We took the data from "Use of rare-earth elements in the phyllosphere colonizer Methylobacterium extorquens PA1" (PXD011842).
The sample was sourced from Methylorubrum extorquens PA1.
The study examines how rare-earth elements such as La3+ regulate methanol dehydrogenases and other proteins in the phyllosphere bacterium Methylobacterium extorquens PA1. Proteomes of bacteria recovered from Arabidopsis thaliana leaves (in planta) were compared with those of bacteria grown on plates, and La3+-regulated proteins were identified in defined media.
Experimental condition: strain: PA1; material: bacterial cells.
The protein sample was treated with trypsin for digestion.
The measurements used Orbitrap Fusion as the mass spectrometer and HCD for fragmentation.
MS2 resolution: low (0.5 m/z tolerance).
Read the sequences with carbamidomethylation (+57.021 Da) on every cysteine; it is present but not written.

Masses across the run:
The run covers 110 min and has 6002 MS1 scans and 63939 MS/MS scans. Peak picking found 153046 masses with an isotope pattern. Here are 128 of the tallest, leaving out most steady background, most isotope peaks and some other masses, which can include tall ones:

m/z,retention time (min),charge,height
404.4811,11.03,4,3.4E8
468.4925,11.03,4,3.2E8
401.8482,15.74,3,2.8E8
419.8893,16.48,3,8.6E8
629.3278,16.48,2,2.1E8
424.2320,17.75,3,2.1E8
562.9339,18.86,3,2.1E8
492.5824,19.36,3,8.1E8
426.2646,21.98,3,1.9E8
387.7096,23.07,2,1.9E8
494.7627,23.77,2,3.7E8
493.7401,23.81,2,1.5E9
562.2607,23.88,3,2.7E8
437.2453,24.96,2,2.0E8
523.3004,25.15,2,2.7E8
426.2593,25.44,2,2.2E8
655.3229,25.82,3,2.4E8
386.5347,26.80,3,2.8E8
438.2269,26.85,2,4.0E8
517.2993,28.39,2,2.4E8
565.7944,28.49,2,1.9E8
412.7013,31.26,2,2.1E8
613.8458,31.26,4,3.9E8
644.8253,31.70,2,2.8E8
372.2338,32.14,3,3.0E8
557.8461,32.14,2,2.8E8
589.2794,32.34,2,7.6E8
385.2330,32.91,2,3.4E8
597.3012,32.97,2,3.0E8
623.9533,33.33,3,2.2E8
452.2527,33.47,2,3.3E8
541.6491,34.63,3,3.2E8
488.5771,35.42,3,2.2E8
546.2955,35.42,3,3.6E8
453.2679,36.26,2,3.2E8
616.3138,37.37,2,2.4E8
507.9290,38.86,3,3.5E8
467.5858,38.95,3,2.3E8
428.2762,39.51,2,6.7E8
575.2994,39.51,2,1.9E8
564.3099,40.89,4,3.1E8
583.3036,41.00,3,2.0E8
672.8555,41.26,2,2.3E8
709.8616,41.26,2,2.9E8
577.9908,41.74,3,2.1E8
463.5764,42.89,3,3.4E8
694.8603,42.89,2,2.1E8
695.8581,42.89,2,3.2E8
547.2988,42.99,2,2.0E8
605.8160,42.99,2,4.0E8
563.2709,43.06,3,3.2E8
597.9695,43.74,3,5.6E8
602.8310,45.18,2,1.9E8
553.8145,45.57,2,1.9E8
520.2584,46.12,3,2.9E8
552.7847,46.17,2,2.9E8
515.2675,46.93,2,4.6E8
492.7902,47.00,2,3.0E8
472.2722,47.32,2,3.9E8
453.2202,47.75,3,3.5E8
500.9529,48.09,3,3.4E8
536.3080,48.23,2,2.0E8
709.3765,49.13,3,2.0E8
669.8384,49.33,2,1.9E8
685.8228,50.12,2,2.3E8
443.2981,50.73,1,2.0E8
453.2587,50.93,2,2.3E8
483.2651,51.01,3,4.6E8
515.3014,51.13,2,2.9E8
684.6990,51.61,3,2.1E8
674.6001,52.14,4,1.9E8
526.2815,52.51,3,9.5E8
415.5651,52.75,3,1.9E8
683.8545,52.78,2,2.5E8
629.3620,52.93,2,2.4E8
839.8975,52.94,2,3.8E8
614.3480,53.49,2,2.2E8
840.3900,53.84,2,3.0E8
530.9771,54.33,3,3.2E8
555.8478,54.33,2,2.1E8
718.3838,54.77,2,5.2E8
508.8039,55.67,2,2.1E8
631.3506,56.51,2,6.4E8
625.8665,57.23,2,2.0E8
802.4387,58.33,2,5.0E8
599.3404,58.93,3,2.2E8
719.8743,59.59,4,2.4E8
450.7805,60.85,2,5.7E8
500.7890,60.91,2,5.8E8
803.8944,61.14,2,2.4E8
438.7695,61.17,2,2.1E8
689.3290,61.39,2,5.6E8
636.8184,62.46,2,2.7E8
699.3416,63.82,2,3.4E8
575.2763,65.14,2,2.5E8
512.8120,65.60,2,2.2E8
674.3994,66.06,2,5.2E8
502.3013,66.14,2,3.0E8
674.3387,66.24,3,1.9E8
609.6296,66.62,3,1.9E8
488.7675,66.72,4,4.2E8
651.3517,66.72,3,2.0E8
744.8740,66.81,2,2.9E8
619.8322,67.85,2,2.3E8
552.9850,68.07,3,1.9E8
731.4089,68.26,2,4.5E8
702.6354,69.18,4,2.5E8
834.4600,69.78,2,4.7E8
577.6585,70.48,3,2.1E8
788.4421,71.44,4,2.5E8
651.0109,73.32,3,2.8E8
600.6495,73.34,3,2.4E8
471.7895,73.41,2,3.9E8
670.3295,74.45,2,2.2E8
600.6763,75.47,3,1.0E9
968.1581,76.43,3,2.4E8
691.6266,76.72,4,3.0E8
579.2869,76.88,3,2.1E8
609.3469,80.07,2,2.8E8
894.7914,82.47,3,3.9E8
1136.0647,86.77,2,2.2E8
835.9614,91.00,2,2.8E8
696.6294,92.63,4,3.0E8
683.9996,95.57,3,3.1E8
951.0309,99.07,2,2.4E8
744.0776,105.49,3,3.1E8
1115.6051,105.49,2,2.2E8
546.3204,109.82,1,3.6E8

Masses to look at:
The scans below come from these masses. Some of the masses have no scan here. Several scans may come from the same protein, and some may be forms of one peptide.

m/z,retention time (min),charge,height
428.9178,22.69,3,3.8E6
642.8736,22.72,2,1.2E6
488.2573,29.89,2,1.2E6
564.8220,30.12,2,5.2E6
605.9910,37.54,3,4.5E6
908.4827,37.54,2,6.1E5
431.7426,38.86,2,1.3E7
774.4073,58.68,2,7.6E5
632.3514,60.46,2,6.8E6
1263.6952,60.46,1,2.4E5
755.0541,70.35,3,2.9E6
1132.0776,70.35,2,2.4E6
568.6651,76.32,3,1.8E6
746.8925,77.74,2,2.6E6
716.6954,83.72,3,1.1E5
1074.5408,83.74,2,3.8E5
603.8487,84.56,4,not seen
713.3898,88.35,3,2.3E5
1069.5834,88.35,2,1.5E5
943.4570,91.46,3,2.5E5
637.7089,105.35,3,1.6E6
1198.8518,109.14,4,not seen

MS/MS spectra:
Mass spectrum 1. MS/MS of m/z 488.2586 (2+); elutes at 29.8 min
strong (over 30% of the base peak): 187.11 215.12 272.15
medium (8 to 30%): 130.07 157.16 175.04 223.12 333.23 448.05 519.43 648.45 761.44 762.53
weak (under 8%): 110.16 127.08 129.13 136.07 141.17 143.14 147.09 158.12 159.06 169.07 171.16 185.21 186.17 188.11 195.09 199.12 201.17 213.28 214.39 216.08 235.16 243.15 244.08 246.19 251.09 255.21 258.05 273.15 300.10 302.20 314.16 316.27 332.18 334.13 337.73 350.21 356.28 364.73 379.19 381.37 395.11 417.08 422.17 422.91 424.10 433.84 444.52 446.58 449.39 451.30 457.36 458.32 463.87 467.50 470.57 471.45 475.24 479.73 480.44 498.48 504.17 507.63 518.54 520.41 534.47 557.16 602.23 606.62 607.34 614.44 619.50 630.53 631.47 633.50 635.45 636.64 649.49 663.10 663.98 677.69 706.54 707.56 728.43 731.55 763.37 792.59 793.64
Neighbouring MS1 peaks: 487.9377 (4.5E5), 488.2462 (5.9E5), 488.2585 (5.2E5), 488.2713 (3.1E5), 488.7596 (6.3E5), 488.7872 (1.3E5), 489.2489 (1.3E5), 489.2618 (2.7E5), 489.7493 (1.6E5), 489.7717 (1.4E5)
Candidate: TLIEADASR
Reliability: confident, 99%
Explained peaks: y1-H2O = 157.16, y1 = 175.04, a2 = 187.11, b2 = 215.12, y3 = 333.23, y4 = 448.05, b4 = 457.36, y5 = 519.43, y5 13C = 520.41, y6 = 648.45, y6 13C = 649.49, y7 = 761.44, y7 13C = 762.53

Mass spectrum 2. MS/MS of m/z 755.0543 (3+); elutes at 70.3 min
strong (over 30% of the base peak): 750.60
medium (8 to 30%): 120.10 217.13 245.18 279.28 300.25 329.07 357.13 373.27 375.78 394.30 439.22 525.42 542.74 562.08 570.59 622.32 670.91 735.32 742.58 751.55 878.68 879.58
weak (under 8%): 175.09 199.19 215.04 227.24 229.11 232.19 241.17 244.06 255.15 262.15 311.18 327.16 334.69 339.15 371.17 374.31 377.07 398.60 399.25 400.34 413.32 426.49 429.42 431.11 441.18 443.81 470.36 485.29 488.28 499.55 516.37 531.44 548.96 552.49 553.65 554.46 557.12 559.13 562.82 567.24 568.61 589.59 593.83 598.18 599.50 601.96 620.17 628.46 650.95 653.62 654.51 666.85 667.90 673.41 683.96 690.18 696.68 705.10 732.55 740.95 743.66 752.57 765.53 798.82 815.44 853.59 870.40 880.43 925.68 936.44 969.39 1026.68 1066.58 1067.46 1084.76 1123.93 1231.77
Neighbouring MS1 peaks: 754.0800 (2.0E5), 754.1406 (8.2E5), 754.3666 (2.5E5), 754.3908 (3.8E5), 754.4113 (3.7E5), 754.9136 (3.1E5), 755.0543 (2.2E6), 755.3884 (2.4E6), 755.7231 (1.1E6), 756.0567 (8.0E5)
Candidate: VGSISVNNAQGNPFQPTITYR
Reliability: confident, 99%
Explained peaks: Imm-F = 120.10, y1 = 175.09, b3 = 244.06, b4 = 357.13, y6++ = 375.78, y3 = 439.22, b6-H2O = 525.42, y4 = 552.49, y9++ = 562.08, y6 = 750.60, y6 13C = 751.55, y7 = 878.68, y7 13C = 879.58

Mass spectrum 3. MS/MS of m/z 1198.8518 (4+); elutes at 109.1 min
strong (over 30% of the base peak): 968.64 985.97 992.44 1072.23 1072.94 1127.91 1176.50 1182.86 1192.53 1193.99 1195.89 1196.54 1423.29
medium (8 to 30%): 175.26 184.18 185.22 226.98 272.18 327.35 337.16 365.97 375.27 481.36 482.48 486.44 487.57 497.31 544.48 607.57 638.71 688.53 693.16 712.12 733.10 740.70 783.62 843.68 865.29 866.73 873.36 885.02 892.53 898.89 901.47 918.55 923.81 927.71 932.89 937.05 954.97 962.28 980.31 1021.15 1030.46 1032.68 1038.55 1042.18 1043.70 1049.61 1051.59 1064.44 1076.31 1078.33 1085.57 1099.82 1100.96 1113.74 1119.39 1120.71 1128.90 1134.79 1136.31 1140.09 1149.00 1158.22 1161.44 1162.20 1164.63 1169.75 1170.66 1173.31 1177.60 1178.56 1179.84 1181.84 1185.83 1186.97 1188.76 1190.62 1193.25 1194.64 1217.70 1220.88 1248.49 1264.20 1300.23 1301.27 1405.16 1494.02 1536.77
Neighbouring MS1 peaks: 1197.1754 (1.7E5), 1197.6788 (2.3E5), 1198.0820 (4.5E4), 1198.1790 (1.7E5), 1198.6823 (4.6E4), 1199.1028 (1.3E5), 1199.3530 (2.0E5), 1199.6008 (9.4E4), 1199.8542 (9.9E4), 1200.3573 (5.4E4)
Candidate: no confident match

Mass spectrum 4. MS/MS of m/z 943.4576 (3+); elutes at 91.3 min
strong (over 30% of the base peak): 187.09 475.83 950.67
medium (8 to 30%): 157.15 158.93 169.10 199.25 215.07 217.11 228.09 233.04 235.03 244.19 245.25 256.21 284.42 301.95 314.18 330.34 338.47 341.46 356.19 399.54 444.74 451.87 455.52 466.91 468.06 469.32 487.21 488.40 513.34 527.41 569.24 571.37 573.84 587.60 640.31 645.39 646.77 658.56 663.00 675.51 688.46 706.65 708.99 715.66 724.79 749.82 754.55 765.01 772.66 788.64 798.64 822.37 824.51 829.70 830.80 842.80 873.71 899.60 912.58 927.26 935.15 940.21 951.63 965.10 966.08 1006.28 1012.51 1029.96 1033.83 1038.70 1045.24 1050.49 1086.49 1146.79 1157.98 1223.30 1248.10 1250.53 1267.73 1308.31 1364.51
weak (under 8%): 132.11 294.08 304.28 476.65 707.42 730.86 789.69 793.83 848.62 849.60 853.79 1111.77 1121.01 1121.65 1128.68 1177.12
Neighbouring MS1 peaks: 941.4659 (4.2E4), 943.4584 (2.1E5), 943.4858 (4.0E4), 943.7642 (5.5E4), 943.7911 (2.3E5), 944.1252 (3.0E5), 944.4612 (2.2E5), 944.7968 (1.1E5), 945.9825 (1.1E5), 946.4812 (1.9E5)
Candidate: TIDWAALEMQHADAEPVPFSTLTER
Reliability: confident, 99%
Explained peaks: a2 = 187.09, y2 = 304.28, b3 = 330.34, y8++ = 475.83, b5 = 587.60, b6 = 658.56, y6 = 706.65, y7 = 853.79, y16++ = 899.60, b17++ = 940.21, y8 = 950.67, y8 13C = 951.63, y17++ = 965.10, y18++ = 1029.96, y19++ = 1086.49, y20++ = 1121.65, y10-H2O = 1128.68, y10 = 1146.79, y22++ = 1250.53, y24++ = 1364.51

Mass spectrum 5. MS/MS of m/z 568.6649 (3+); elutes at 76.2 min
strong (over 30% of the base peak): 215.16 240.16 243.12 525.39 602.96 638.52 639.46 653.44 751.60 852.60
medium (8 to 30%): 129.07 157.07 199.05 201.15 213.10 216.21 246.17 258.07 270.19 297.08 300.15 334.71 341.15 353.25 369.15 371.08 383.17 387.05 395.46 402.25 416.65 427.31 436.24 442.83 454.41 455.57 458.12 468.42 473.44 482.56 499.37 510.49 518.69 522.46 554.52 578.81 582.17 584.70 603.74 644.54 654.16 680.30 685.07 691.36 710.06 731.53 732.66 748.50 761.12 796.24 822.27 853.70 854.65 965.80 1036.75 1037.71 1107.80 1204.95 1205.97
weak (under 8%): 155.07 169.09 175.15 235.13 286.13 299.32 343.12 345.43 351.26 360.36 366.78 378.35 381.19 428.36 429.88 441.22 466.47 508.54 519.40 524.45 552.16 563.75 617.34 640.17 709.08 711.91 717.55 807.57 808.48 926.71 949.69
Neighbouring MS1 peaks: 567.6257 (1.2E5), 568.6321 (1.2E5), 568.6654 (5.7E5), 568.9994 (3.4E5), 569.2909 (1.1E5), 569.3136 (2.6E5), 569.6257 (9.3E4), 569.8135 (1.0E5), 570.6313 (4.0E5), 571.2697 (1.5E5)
Candidate: IEGVTPAALTLLAAHAR
Reliability: confident, 99%
Explained peaks: y1 = 175.15, a2 = 215.16, b2 = 243.12, y2 = 246.17, y4 = 454.41, y5 = 525.39, y11++ = 554.52, y12++ = 602.96, y6 = 638.52, y13++ = 653.44, y15++ = 731.53, y7 = 751.60, y16++ = 796.24, y8 or b9 = 852.60, y9 = 965.80, y10 = 1036.75, y10 13C = 1037.71, y11 = 1107.80, y12 = 1204.95, y12 13C = 1205.97

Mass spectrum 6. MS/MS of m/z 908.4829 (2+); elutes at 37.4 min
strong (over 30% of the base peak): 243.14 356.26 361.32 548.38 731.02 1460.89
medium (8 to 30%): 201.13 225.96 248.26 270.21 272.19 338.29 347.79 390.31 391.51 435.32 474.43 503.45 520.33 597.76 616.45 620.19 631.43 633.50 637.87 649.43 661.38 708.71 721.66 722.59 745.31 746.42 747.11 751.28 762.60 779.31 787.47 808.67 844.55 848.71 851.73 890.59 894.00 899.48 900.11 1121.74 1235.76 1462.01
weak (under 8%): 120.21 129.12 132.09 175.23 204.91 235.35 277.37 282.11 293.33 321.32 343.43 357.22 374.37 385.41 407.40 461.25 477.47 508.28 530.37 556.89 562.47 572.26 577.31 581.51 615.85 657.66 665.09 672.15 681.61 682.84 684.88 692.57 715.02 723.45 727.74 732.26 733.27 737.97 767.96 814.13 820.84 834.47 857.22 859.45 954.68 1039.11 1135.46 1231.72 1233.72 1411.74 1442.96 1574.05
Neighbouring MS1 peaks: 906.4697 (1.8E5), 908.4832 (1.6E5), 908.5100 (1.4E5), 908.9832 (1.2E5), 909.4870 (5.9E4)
Candidate: NKLPQNTSVLTSGDVSR
Reliability: confident, 99%
Explained peaks: y1 = 175.23, b2 = 243.14, b3-H2O = 338.29, b3 = 356.26, b3 13C = 357.22, y3 = 361.32, b4-H2O = 435.32, b10++ = 548.38, b5 = 581.51, y6 = 620.19, y14++ = 731.02, b7-NH3 = 779.31, y15++ = 787.47, y8 = 834.47, y16++ = 851.73, precursor-H2O++ = 899.48, a9 = 954.68, y11 = 1121.74, y12 = 1235.76, y14 = 1460.89, y14 13C = 1462.01, y15 = 1574.05

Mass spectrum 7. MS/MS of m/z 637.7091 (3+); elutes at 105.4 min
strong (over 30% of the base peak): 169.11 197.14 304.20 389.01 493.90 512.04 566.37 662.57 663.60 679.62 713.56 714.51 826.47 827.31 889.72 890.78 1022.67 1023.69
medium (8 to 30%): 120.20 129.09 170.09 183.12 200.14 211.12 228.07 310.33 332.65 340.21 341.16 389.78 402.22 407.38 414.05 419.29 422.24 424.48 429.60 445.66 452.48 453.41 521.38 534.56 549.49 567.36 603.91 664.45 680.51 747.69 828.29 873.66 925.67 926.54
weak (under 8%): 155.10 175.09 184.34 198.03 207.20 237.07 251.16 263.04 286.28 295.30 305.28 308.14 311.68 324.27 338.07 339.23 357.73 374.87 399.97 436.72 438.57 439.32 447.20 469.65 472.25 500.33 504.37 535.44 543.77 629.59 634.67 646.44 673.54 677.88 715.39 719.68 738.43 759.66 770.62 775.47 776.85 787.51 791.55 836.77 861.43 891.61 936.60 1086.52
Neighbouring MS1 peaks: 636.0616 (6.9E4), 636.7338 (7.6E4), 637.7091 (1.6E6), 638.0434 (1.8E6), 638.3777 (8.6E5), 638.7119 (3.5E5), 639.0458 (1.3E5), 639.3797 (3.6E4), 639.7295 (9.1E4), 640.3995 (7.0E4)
Candidate: NLKPLLPLPVLFFDER
Reliability: confident, 99%
Explained peaks: Imm-F = 120.20, y1 = 175.09, a2 = 200.14, b2 = 228.07, y2-H2O = 286.28, y2 = 304.20, b6++ = 340.21, b7++ = 389.01, y3-NH3 = 402.22, y6++ = 414.05, y3 = 419.29, b8++ = 445.66, b9++ = 493.90, y8++ = 512.04, b10-H2O++ = 534.56, b5-NH3 or y4-NH3 = 549.49, y4 = 566.37, y4 13C = 567.36, b6-NH3 = 662.57, b6 = 679.62, b6 13C = 680.51, y5 = 713.56, y5 13C = 714.51, b7-NH3 = 759.66, y6 = 826.47, b8 = 889.72, b8 13C = 890.78, y7 = 925.67, y7 13C = 926.54, y8 = 1022.67

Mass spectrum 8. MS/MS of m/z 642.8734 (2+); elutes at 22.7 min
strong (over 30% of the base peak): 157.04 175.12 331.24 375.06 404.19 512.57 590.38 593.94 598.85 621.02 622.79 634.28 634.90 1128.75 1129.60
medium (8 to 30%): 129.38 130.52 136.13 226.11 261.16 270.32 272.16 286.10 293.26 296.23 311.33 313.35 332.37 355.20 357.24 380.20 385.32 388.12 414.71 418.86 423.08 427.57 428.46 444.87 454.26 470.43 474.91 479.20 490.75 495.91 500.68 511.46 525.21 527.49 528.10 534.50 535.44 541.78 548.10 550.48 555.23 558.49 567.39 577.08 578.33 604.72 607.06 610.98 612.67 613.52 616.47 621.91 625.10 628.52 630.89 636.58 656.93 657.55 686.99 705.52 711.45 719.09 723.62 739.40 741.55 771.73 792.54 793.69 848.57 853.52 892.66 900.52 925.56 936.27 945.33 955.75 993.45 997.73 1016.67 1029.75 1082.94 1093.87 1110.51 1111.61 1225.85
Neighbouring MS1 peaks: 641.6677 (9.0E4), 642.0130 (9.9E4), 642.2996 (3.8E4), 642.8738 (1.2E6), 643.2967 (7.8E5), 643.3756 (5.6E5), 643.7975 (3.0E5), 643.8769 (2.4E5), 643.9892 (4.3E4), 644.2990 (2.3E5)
Candidate: RVVATQTPSGLR
Reliability: probable, 95%
Explained peaks: y1-H2O = 157.04, y1 = 175.12, b3 = 355.20, b5 = 527.49, precursor-H2O++ = 634.28, b7-NH3 = 739.40, b8 = 853.52, b10 = 997.73, y10 = 1029.75, y11 = 1128.75, y11 13C = 1129.60

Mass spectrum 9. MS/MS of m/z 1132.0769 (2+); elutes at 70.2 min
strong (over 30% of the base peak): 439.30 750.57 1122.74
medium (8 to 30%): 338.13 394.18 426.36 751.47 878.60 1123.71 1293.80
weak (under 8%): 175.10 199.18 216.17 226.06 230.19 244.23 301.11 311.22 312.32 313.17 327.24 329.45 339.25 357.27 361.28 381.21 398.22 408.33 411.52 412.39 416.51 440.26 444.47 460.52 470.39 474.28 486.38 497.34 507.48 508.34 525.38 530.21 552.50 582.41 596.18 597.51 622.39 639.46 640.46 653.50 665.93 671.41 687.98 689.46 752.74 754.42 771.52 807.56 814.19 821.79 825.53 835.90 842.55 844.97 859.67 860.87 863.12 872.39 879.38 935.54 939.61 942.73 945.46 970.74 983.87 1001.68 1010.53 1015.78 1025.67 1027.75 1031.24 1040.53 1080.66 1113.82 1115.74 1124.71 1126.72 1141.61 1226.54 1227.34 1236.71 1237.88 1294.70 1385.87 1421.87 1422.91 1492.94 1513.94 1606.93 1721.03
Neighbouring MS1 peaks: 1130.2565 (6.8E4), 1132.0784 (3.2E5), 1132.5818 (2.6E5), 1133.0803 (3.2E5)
The same neutral mass as scan 2, in a different charge state and at about the same time. The peaks in common include that scan's b3, b4, y3, y4, y6 and y7.
Candidate: VGSISVNNAQGNPFQPTITYR
Reliability: confident, 99%
Explained peaks: a3 = 216.17, b3 = 244.23, a4 = 329.45, y2 = 338.13, b4 = 357.27, a5 = 416.51, b5-H2O = 426.36, y3 = 439.30, y3 13C = 440.26, b5 = 444.47, b6-H2O = 525.38, y4 = 552.50, b7-H2O = 639.46, b7-NH3 = 640.46, y5 = 653.50, y6 = 750.57, y6 13C = 751.47, b8-NH3 = 754.42, b8 = 771.52, b9-NH3 = 825.53, b9 = 842.55, y7 = 878.60, b10 = 970.74, y8 = 1025.67, b11 = 1027.75, y9 = 1122.74, b12 = 1141.61, y10 = 1236.71, y10 13C = 1237.88, y11 = 1293.80, y11 13C = 1294.70, b14 = 1385.87, y12 = 1421.87, y12 13C = 1422.91, y13 = 1492.94, b15 = 1513.94, y14 = 1606.93, y15 = 1721.03

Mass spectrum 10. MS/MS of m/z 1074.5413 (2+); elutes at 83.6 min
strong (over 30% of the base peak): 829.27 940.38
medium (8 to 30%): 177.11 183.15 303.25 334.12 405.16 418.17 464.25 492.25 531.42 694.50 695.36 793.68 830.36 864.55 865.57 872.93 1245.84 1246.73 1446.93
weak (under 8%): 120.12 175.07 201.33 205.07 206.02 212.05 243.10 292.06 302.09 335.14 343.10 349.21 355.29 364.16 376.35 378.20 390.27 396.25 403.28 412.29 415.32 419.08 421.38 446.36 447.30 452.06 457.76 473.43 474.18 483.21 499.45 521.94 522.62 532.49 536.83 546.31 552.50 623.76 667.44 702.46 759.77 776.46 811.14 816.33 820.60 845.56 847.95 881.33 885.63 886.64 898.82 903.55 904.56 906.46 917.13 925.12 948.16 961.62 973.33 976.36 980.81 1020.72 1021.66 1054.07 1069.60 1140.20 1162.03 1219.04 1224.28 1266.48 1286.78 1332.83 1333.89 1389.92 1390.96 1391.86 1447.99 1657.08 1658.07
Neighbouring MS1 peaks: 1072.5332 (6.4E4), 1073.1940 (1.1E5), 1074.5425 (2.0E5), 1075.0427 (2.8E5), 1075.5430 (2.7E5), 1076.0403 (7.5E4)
Candidate: GFEASPLGGSPQGVAVYLN(+0.98)GAR
Reliability: confident, 99%
Explained peaks: Imm-F = 120.12, y1 = 175.07, a2 = 177.11, b2 = 205.07, y3 = 303.25, b3 = 334.12, b4 = 405.16, y4 = 418.17, y4 13C = 419.08, a5 = 464.25, b5-H2O = 474.18, b5 = 492.25, y5 = 531.42, y6 = 694.50, y6 13C = 695.36, b7 = 702.46, y7-NH3 = 776.46, y7 = 793.68, b9 = 816.33, y17++ = 829.27, y8 = 864.55, y18++ = 872.93, b10-H2O = 885.63, b10-H2O 13C = 886.64, b10 = 903.55, y10 = 1020.72, y10 13C = 1021.66, y12 = 1245.84, y12 13C = 1246.73, y13 = 1332.83, y14 = 1389.92, y14 13C = 1390.96, y15 = 1446.93, y15 13C = 1447.99, y17 = 1657.08

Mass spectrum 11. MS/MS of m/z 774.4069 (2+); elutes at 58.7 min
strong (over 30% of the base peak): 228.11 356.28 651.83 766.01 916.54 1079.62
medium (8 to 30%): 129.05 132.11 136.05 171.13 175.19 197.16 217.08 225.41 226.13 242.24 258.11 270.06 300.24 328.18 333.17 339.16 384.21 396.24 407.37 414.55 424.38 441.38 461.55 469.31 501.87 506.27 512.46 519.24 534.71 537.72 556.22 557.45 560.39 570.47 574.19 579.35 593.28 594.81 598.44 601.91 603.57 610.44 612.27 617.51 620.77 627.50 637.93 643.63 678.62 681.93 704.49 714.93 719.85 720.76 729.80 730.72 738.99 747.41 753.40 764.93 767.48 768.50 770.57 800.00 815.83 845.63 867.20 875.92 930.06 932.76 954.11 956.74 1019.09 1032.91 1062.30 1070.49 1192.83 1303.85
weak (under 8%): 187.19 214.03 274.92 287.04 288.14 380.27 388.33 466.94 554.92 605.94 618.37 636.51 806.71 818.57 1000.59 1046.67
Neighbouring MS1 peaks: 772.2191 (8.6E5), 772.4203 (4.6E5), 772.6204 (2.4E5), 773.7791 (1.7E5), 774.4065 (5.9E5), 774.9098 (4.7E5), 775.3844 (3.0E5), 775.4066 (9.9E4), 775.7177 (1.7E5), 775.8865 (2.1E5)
Candidate: LNQIYADLGVQGEK
Reliability: confident, 99%
Explained peaks: Imm-Y = 136.05, b2 = 228.11, a3 = 328.18, y3 = 333.17, b3-NH3 = 339.16, b3 = 356.28, a4 = 441.38, b4 = 469.31, y5 = 560.39, y6 = 617.51, y6 13C = 618.37, y12-H2O++ = 651.83, b7 = 818.57, y8 = 845.63, y9 = 916.54, y10 = 1079.62, y11 = 1192.83

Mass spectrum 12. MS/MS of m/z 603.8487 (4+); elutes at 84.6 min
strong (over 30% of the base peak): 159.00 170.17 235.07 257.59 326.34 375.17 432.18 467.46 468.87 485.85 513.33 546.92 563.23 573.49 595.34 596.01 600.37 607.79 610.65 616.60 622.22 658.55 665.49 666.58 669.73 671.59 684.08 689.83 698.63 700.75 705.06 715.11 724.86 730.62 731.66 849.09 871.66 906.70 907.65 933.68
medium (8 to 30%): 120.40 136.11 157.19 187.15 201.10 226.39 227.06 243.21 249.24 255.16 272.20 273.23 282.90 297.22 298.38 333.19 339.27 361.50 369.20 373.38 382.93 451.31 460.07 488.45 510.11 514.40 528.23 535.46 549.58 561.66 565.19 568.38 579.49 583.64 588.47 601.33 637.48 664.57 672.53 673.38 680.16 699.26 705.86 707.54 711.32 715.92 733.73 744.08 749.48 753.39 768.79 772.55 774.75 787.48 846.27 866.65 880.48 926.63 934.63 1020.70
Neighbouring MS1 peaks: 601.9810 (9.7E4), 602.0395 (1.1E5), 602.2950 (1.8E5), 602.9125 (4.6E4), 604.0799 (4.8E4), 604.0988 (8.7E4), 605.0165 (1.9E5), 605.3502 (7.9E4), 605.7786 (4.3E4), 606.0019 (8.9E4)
Candidate: RVHADGLLAPDIGLITVASPLAGR
Reliability: confident, 99%
Explained peaks: b9++ = 467.46, y5 = 513.33, y5 13C = 514.40, b11++ = 573.49, b5 = 579.49, y6 = 600.37, y6 13C = 601.33, b13++ = 658.55, y7 = 671.59, y7 13C = 672.53, b14++ = 715.11, b7 = 749.48, y9 = 871.66, b9 = 933.68, b9 13C = 934.63

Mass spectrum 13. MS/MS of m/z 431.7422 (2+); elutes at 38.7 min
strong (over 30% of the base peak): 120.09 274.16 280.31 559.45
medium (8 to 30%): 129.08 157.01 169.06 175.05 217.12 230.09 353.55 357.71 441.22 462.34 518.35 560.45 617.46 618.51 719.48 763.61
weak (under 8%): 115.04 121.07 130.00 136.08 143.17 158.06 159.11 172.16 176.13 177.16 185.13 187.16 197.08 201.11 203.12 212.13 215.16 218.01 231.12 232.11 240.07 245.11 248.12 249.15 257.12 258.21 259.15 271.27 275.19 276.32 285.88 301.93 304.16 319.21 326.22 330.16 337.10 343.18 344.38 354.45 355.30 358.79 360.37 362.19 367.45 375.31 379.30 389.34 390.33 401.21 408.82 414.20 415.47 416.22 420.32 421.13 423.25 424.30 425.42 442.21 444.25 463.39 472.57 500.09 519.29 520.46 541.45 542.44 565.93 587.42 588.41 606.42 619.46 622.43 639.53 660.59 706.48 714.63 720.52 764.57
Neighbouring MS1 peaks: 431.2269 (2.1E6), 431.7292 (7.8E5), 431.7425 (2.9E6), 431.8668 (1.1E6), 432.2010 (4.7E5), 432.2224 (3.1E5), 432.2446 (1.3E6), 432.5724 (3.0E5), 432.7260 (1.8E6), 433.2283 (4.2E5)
Candidate: VGFPSTVR
Reliability: confident, 99%
Explained peaks: Imm-F = 120.09, a2 = 129.08, b2 = 157.01, y1 = 175.05, y2 = 274.16, y5++ = 280.31, b3 = 304.16, y3 = 375.31, b4 = 401.21, y4 = 462.34, y4 13C = 463.39, y5 = 559.45, y5 13C = 560.45, y6 = 706.48, y7 = 763.61, y7 13C = 764.57

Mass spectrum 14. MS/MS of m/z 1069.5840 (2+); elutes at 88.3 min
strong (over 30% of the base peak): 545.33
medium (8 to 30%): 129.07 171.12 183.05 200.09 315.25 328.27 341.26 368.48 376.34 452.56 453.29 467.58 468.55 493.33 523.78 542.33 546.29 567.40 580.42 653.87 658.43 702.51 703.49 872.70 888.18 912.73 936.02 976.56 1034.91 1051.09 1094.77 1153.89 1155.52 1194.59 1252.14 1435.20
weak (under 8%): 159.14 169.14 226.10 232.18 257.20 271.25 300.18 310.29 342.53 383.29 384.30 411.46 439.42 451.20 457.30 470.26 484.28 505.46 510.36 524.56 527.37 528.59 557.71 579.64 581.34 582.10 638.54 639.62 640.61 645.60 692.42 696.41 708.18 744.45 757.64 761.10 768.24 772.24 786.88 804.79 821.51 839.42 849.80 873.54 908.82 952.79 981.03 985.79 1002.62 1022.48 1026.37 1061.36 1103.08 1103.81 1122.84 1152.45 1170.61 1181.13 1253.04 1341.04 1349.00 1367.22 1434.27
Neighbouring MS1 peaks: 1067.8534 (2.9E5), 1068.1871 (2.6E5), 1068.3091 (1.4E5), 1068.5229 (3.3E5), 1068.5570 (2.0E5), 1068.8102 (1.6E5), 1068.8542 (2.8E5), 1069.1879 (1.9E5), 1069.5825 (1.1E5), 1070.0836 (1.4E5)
Candidate: AQAGQTVAAGANLLTLLPSEGR
Reliability: probable, 90%
Explained peaks: b2-NH3 = 183.05, b2 = 200.09, y2 = 232.18, b3 = 271.25, a4 = 300.18, b4-H2O = 310.29, b4 = 328.27, b5-NH3 = 439.42, y5-H2O = 527.37, y5 = 545.33, y5 13C = 546.29, b7-H2O = 638.54, y6 = 658.43, y8 = 872.70, y8 13C = 873.54, y9 = 985.79, b12-H2O = 1022.48, b13 = 1153.89

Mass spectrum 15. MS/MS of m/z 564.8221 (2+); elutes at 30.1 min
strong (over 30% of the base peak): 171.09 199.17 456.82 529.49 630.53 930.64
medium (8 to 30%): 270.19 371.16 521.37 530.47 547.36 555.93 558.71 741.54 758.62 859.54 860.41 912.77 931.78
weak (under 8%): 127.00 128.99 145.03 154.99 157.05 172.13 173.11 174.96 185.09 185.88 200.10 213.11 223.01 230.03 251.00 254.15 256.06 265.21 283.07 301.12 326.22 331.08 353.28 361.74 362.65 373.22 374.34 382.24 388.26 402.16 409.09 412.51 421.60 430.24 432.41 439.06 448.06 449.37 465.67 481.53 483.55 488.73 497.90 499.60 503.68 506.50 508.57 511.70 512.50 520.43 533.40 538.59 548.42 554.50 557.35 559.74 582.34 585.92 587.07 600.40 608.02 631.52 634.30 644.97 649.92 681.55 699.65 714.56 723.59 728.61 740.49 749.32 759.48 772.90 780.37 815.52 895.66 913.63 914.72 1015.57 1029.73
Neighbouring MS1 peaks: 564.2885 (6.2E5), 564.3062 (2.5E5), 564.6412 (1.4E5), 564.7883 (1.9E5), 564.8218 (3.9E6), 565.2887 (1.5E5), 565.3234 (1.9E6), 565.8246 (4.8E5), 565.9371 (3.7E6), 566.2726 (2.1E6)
Against scan 8, this peptide measures about 156.10 Da lighter. Shared peaks include scan 8's y10. Shifted by that mass: that scan's b3 to 199.17 (b2 here), b5 to 371.16 (b4 here).
Candidate: VVATQTPSGLR
Reliability: confident, 99%
Explained peaks: a2 = 171.09, b2 = 199.17, b3 = 270.19, b4-H2O = 353.28, b4 = 371.16, y4 = 432.41, y9-H2O++ = 456.82, y5 = 529.49, y5 13C = 530.47, precursor-H2O++ = 555.93, b6-H2O = 582.34, b6 = 600.40, y6 = 630.53, y6 13C = 631.52, y7-H2O = 740.49, y7-NH3 = 741.54, y7 = 758.62, y7 13C = 759.48, y8 = 859.54, y8 13C = 860.41, y9 = 930.64, y9 13C = 931.78, y10 = 1029.73

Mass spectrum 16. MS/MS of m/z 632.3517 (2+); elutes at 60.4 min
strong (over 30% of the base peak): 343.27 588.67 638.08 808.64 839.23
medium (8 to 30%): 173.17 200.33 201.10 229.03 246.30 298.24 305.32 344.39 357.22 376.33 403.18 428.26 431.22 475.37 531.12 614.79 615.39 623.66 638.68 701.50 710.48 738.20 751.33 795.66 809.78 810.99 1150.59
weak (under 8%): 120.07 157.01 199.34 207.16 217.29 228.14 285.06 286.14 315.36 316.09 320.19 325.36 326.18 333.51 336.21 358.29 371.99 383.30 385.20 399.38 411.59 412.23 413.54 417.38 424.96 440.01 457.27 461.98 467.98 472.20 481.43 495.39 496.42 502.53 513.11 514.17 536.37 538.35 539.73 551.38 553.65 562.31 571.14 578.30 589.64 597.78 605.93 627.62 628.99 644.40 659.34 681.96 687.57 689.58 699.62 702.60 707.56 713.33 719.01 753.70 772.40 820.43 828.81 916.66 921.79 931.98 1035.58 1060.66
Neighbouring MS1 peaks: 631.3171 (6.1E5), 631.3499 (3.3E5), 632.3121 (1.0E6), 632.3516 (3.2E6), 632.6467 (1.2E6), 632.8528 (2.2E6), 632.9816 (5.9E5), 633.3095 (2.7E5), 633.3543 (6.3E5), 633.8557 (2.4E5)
Candidate: IDNIGLYVAGTK
Reliability: confident, 99%
Explained peaks: a2 = 201.10, b2 = 229.03, y3 = 305.32, a3 = 315.36, b3-H2O = 325.36, b3 = 343.27, y4 = 376.33, a4 = 428.26, y5 = 475.37, b5-H2O = 495.39, precursor-H2O++ = 623.66, y6 = 638.08, y7 = 751.33, b7-NH3 = 772.40, y8 = 808.64, y8 13C = 809.78, y10 = 1035.58, y11 = 1150.59

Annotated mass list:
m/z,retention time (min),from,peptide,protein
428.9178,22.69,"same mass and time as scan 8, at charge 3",RVVATQTPSGLR,TonB-dependent receptor (A0A1S1P1B2)
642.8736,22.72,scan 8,RVVATQTPSGLR,TonB-dependent receptor (A0A1S1P1B2)
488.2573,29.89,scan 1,TLIEADASR,Putative pre-16S rRNA nuclease (A0A2N9ANT5)
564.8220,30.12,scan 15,VVATQTPSGLR,TonB-dependent receptor (A0A1S1P1B2)
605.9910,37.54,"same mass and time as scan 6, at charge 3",NKLPQNTSVLTSGDVSR,TonB-dependent receptor (A0A1S1P1B2)
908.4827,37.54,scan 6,NKLPQNTSVLTSGDVSR,TonB-dependent receptor (A0A1S1P1B2)
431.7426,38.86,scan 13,VGFPSTVR,TonB-dependent receptor (A0A1S1P1B2)
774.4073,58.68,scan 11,LNQIYADLGVQGEK,TonB-dependent receptor (A0A1S1P1B2)
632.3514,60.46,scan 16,IDNIGLYVAGTK,TonB-dependent receptor (A0A1S1P1B2)
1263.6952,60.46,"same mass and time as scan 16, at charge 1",IDNIGLYVAGTK,TonB-dependent receptor (A0A1S1P1B2)
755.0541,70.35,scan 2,VGSISVNNAQGNPFQPTITYR,TonB-dependent receptor (A0A1S1P1B2)
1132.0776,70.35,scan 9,VGSISVNNAQGNPFQPTITYR,TonB-dependent receptor (A0A1S1P1B2)
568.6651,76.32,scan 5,IEGVTPAALTLLAAHAR,mnmG
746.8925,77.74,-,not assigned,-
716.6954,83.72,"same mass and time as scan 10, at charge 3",GFEASPLGGSPQGVAVYLN(+0.98)GAR,TonB-dependent receptor (A0A1S1P1B2)
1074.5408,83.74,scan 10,GFEASPLGGSPQGVAVYLN(+0.98)GAR,TonB-dependent receptor (A0A1S1P1B2)
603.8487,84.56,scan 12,RVHADGLLAPDIGLITVASPLAGR,HlyD family efflux transporter periplasmic adaptor subunit (A0AAX3WFC7)
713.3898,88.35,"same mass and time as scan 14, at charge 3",AQAGQTVAAGANLLTLLPSEGR,HlyD family efflux transporter periplasmic adaptor subunit (A0AAX3WFC7)
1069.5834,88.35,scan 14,AQAGQTVAAGANLLTLLPSEGR,HlyD family efflux transporter periplasmic adaptor subunit (A0AAX3WFC7)
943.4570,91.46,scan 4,TIDWAALEMQHADAEPVPFSTLTER,mnmG
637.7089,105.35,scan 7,NLKPLLPLPVLFFDER,Putative pre-16S rRNA nuclease (A0A2N9ANT5)
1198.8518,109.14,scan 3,not assigned,-

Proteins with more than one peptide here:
- Scans 1 and 7: 2 peptides of Putative pre-16S rRNA nuclease (TK0001_2403, A0A2N9ANT5, Methylorubrum extorquens). These scans cover residues 96-111 and 120-128 of its 165 residues.
- Scans 2, 6, 8, 9, 10, 11, 13, 15 and 16: 8 peptides of TonB-dependent receptor (BK022_10100, A0A1S1P1B2, Methylorubrum extorquens). These scans cover residues 50-61, 72-96, 102-144, 219-230 and 244-257 of its 841 residues.
- Scans 4 and 5: 2 peptides of tRNA uridine 5-carboxymethylaminomethyl modification enzyme MnmG (mnmG, A0AAX3WLA8, Methylorubrum extorquens). These scans cover residues 210-234 and 600-616 of its 624 residues.
- Scans 12 and 14: 2 peptides of HlyD family efflux transporter periplasmic adaptor subunit (KEC54_22875, A0AAX3WFC7, Methylorubrum extorquens). These scans cover residues 56-79 and 277-298 of its 429 residues.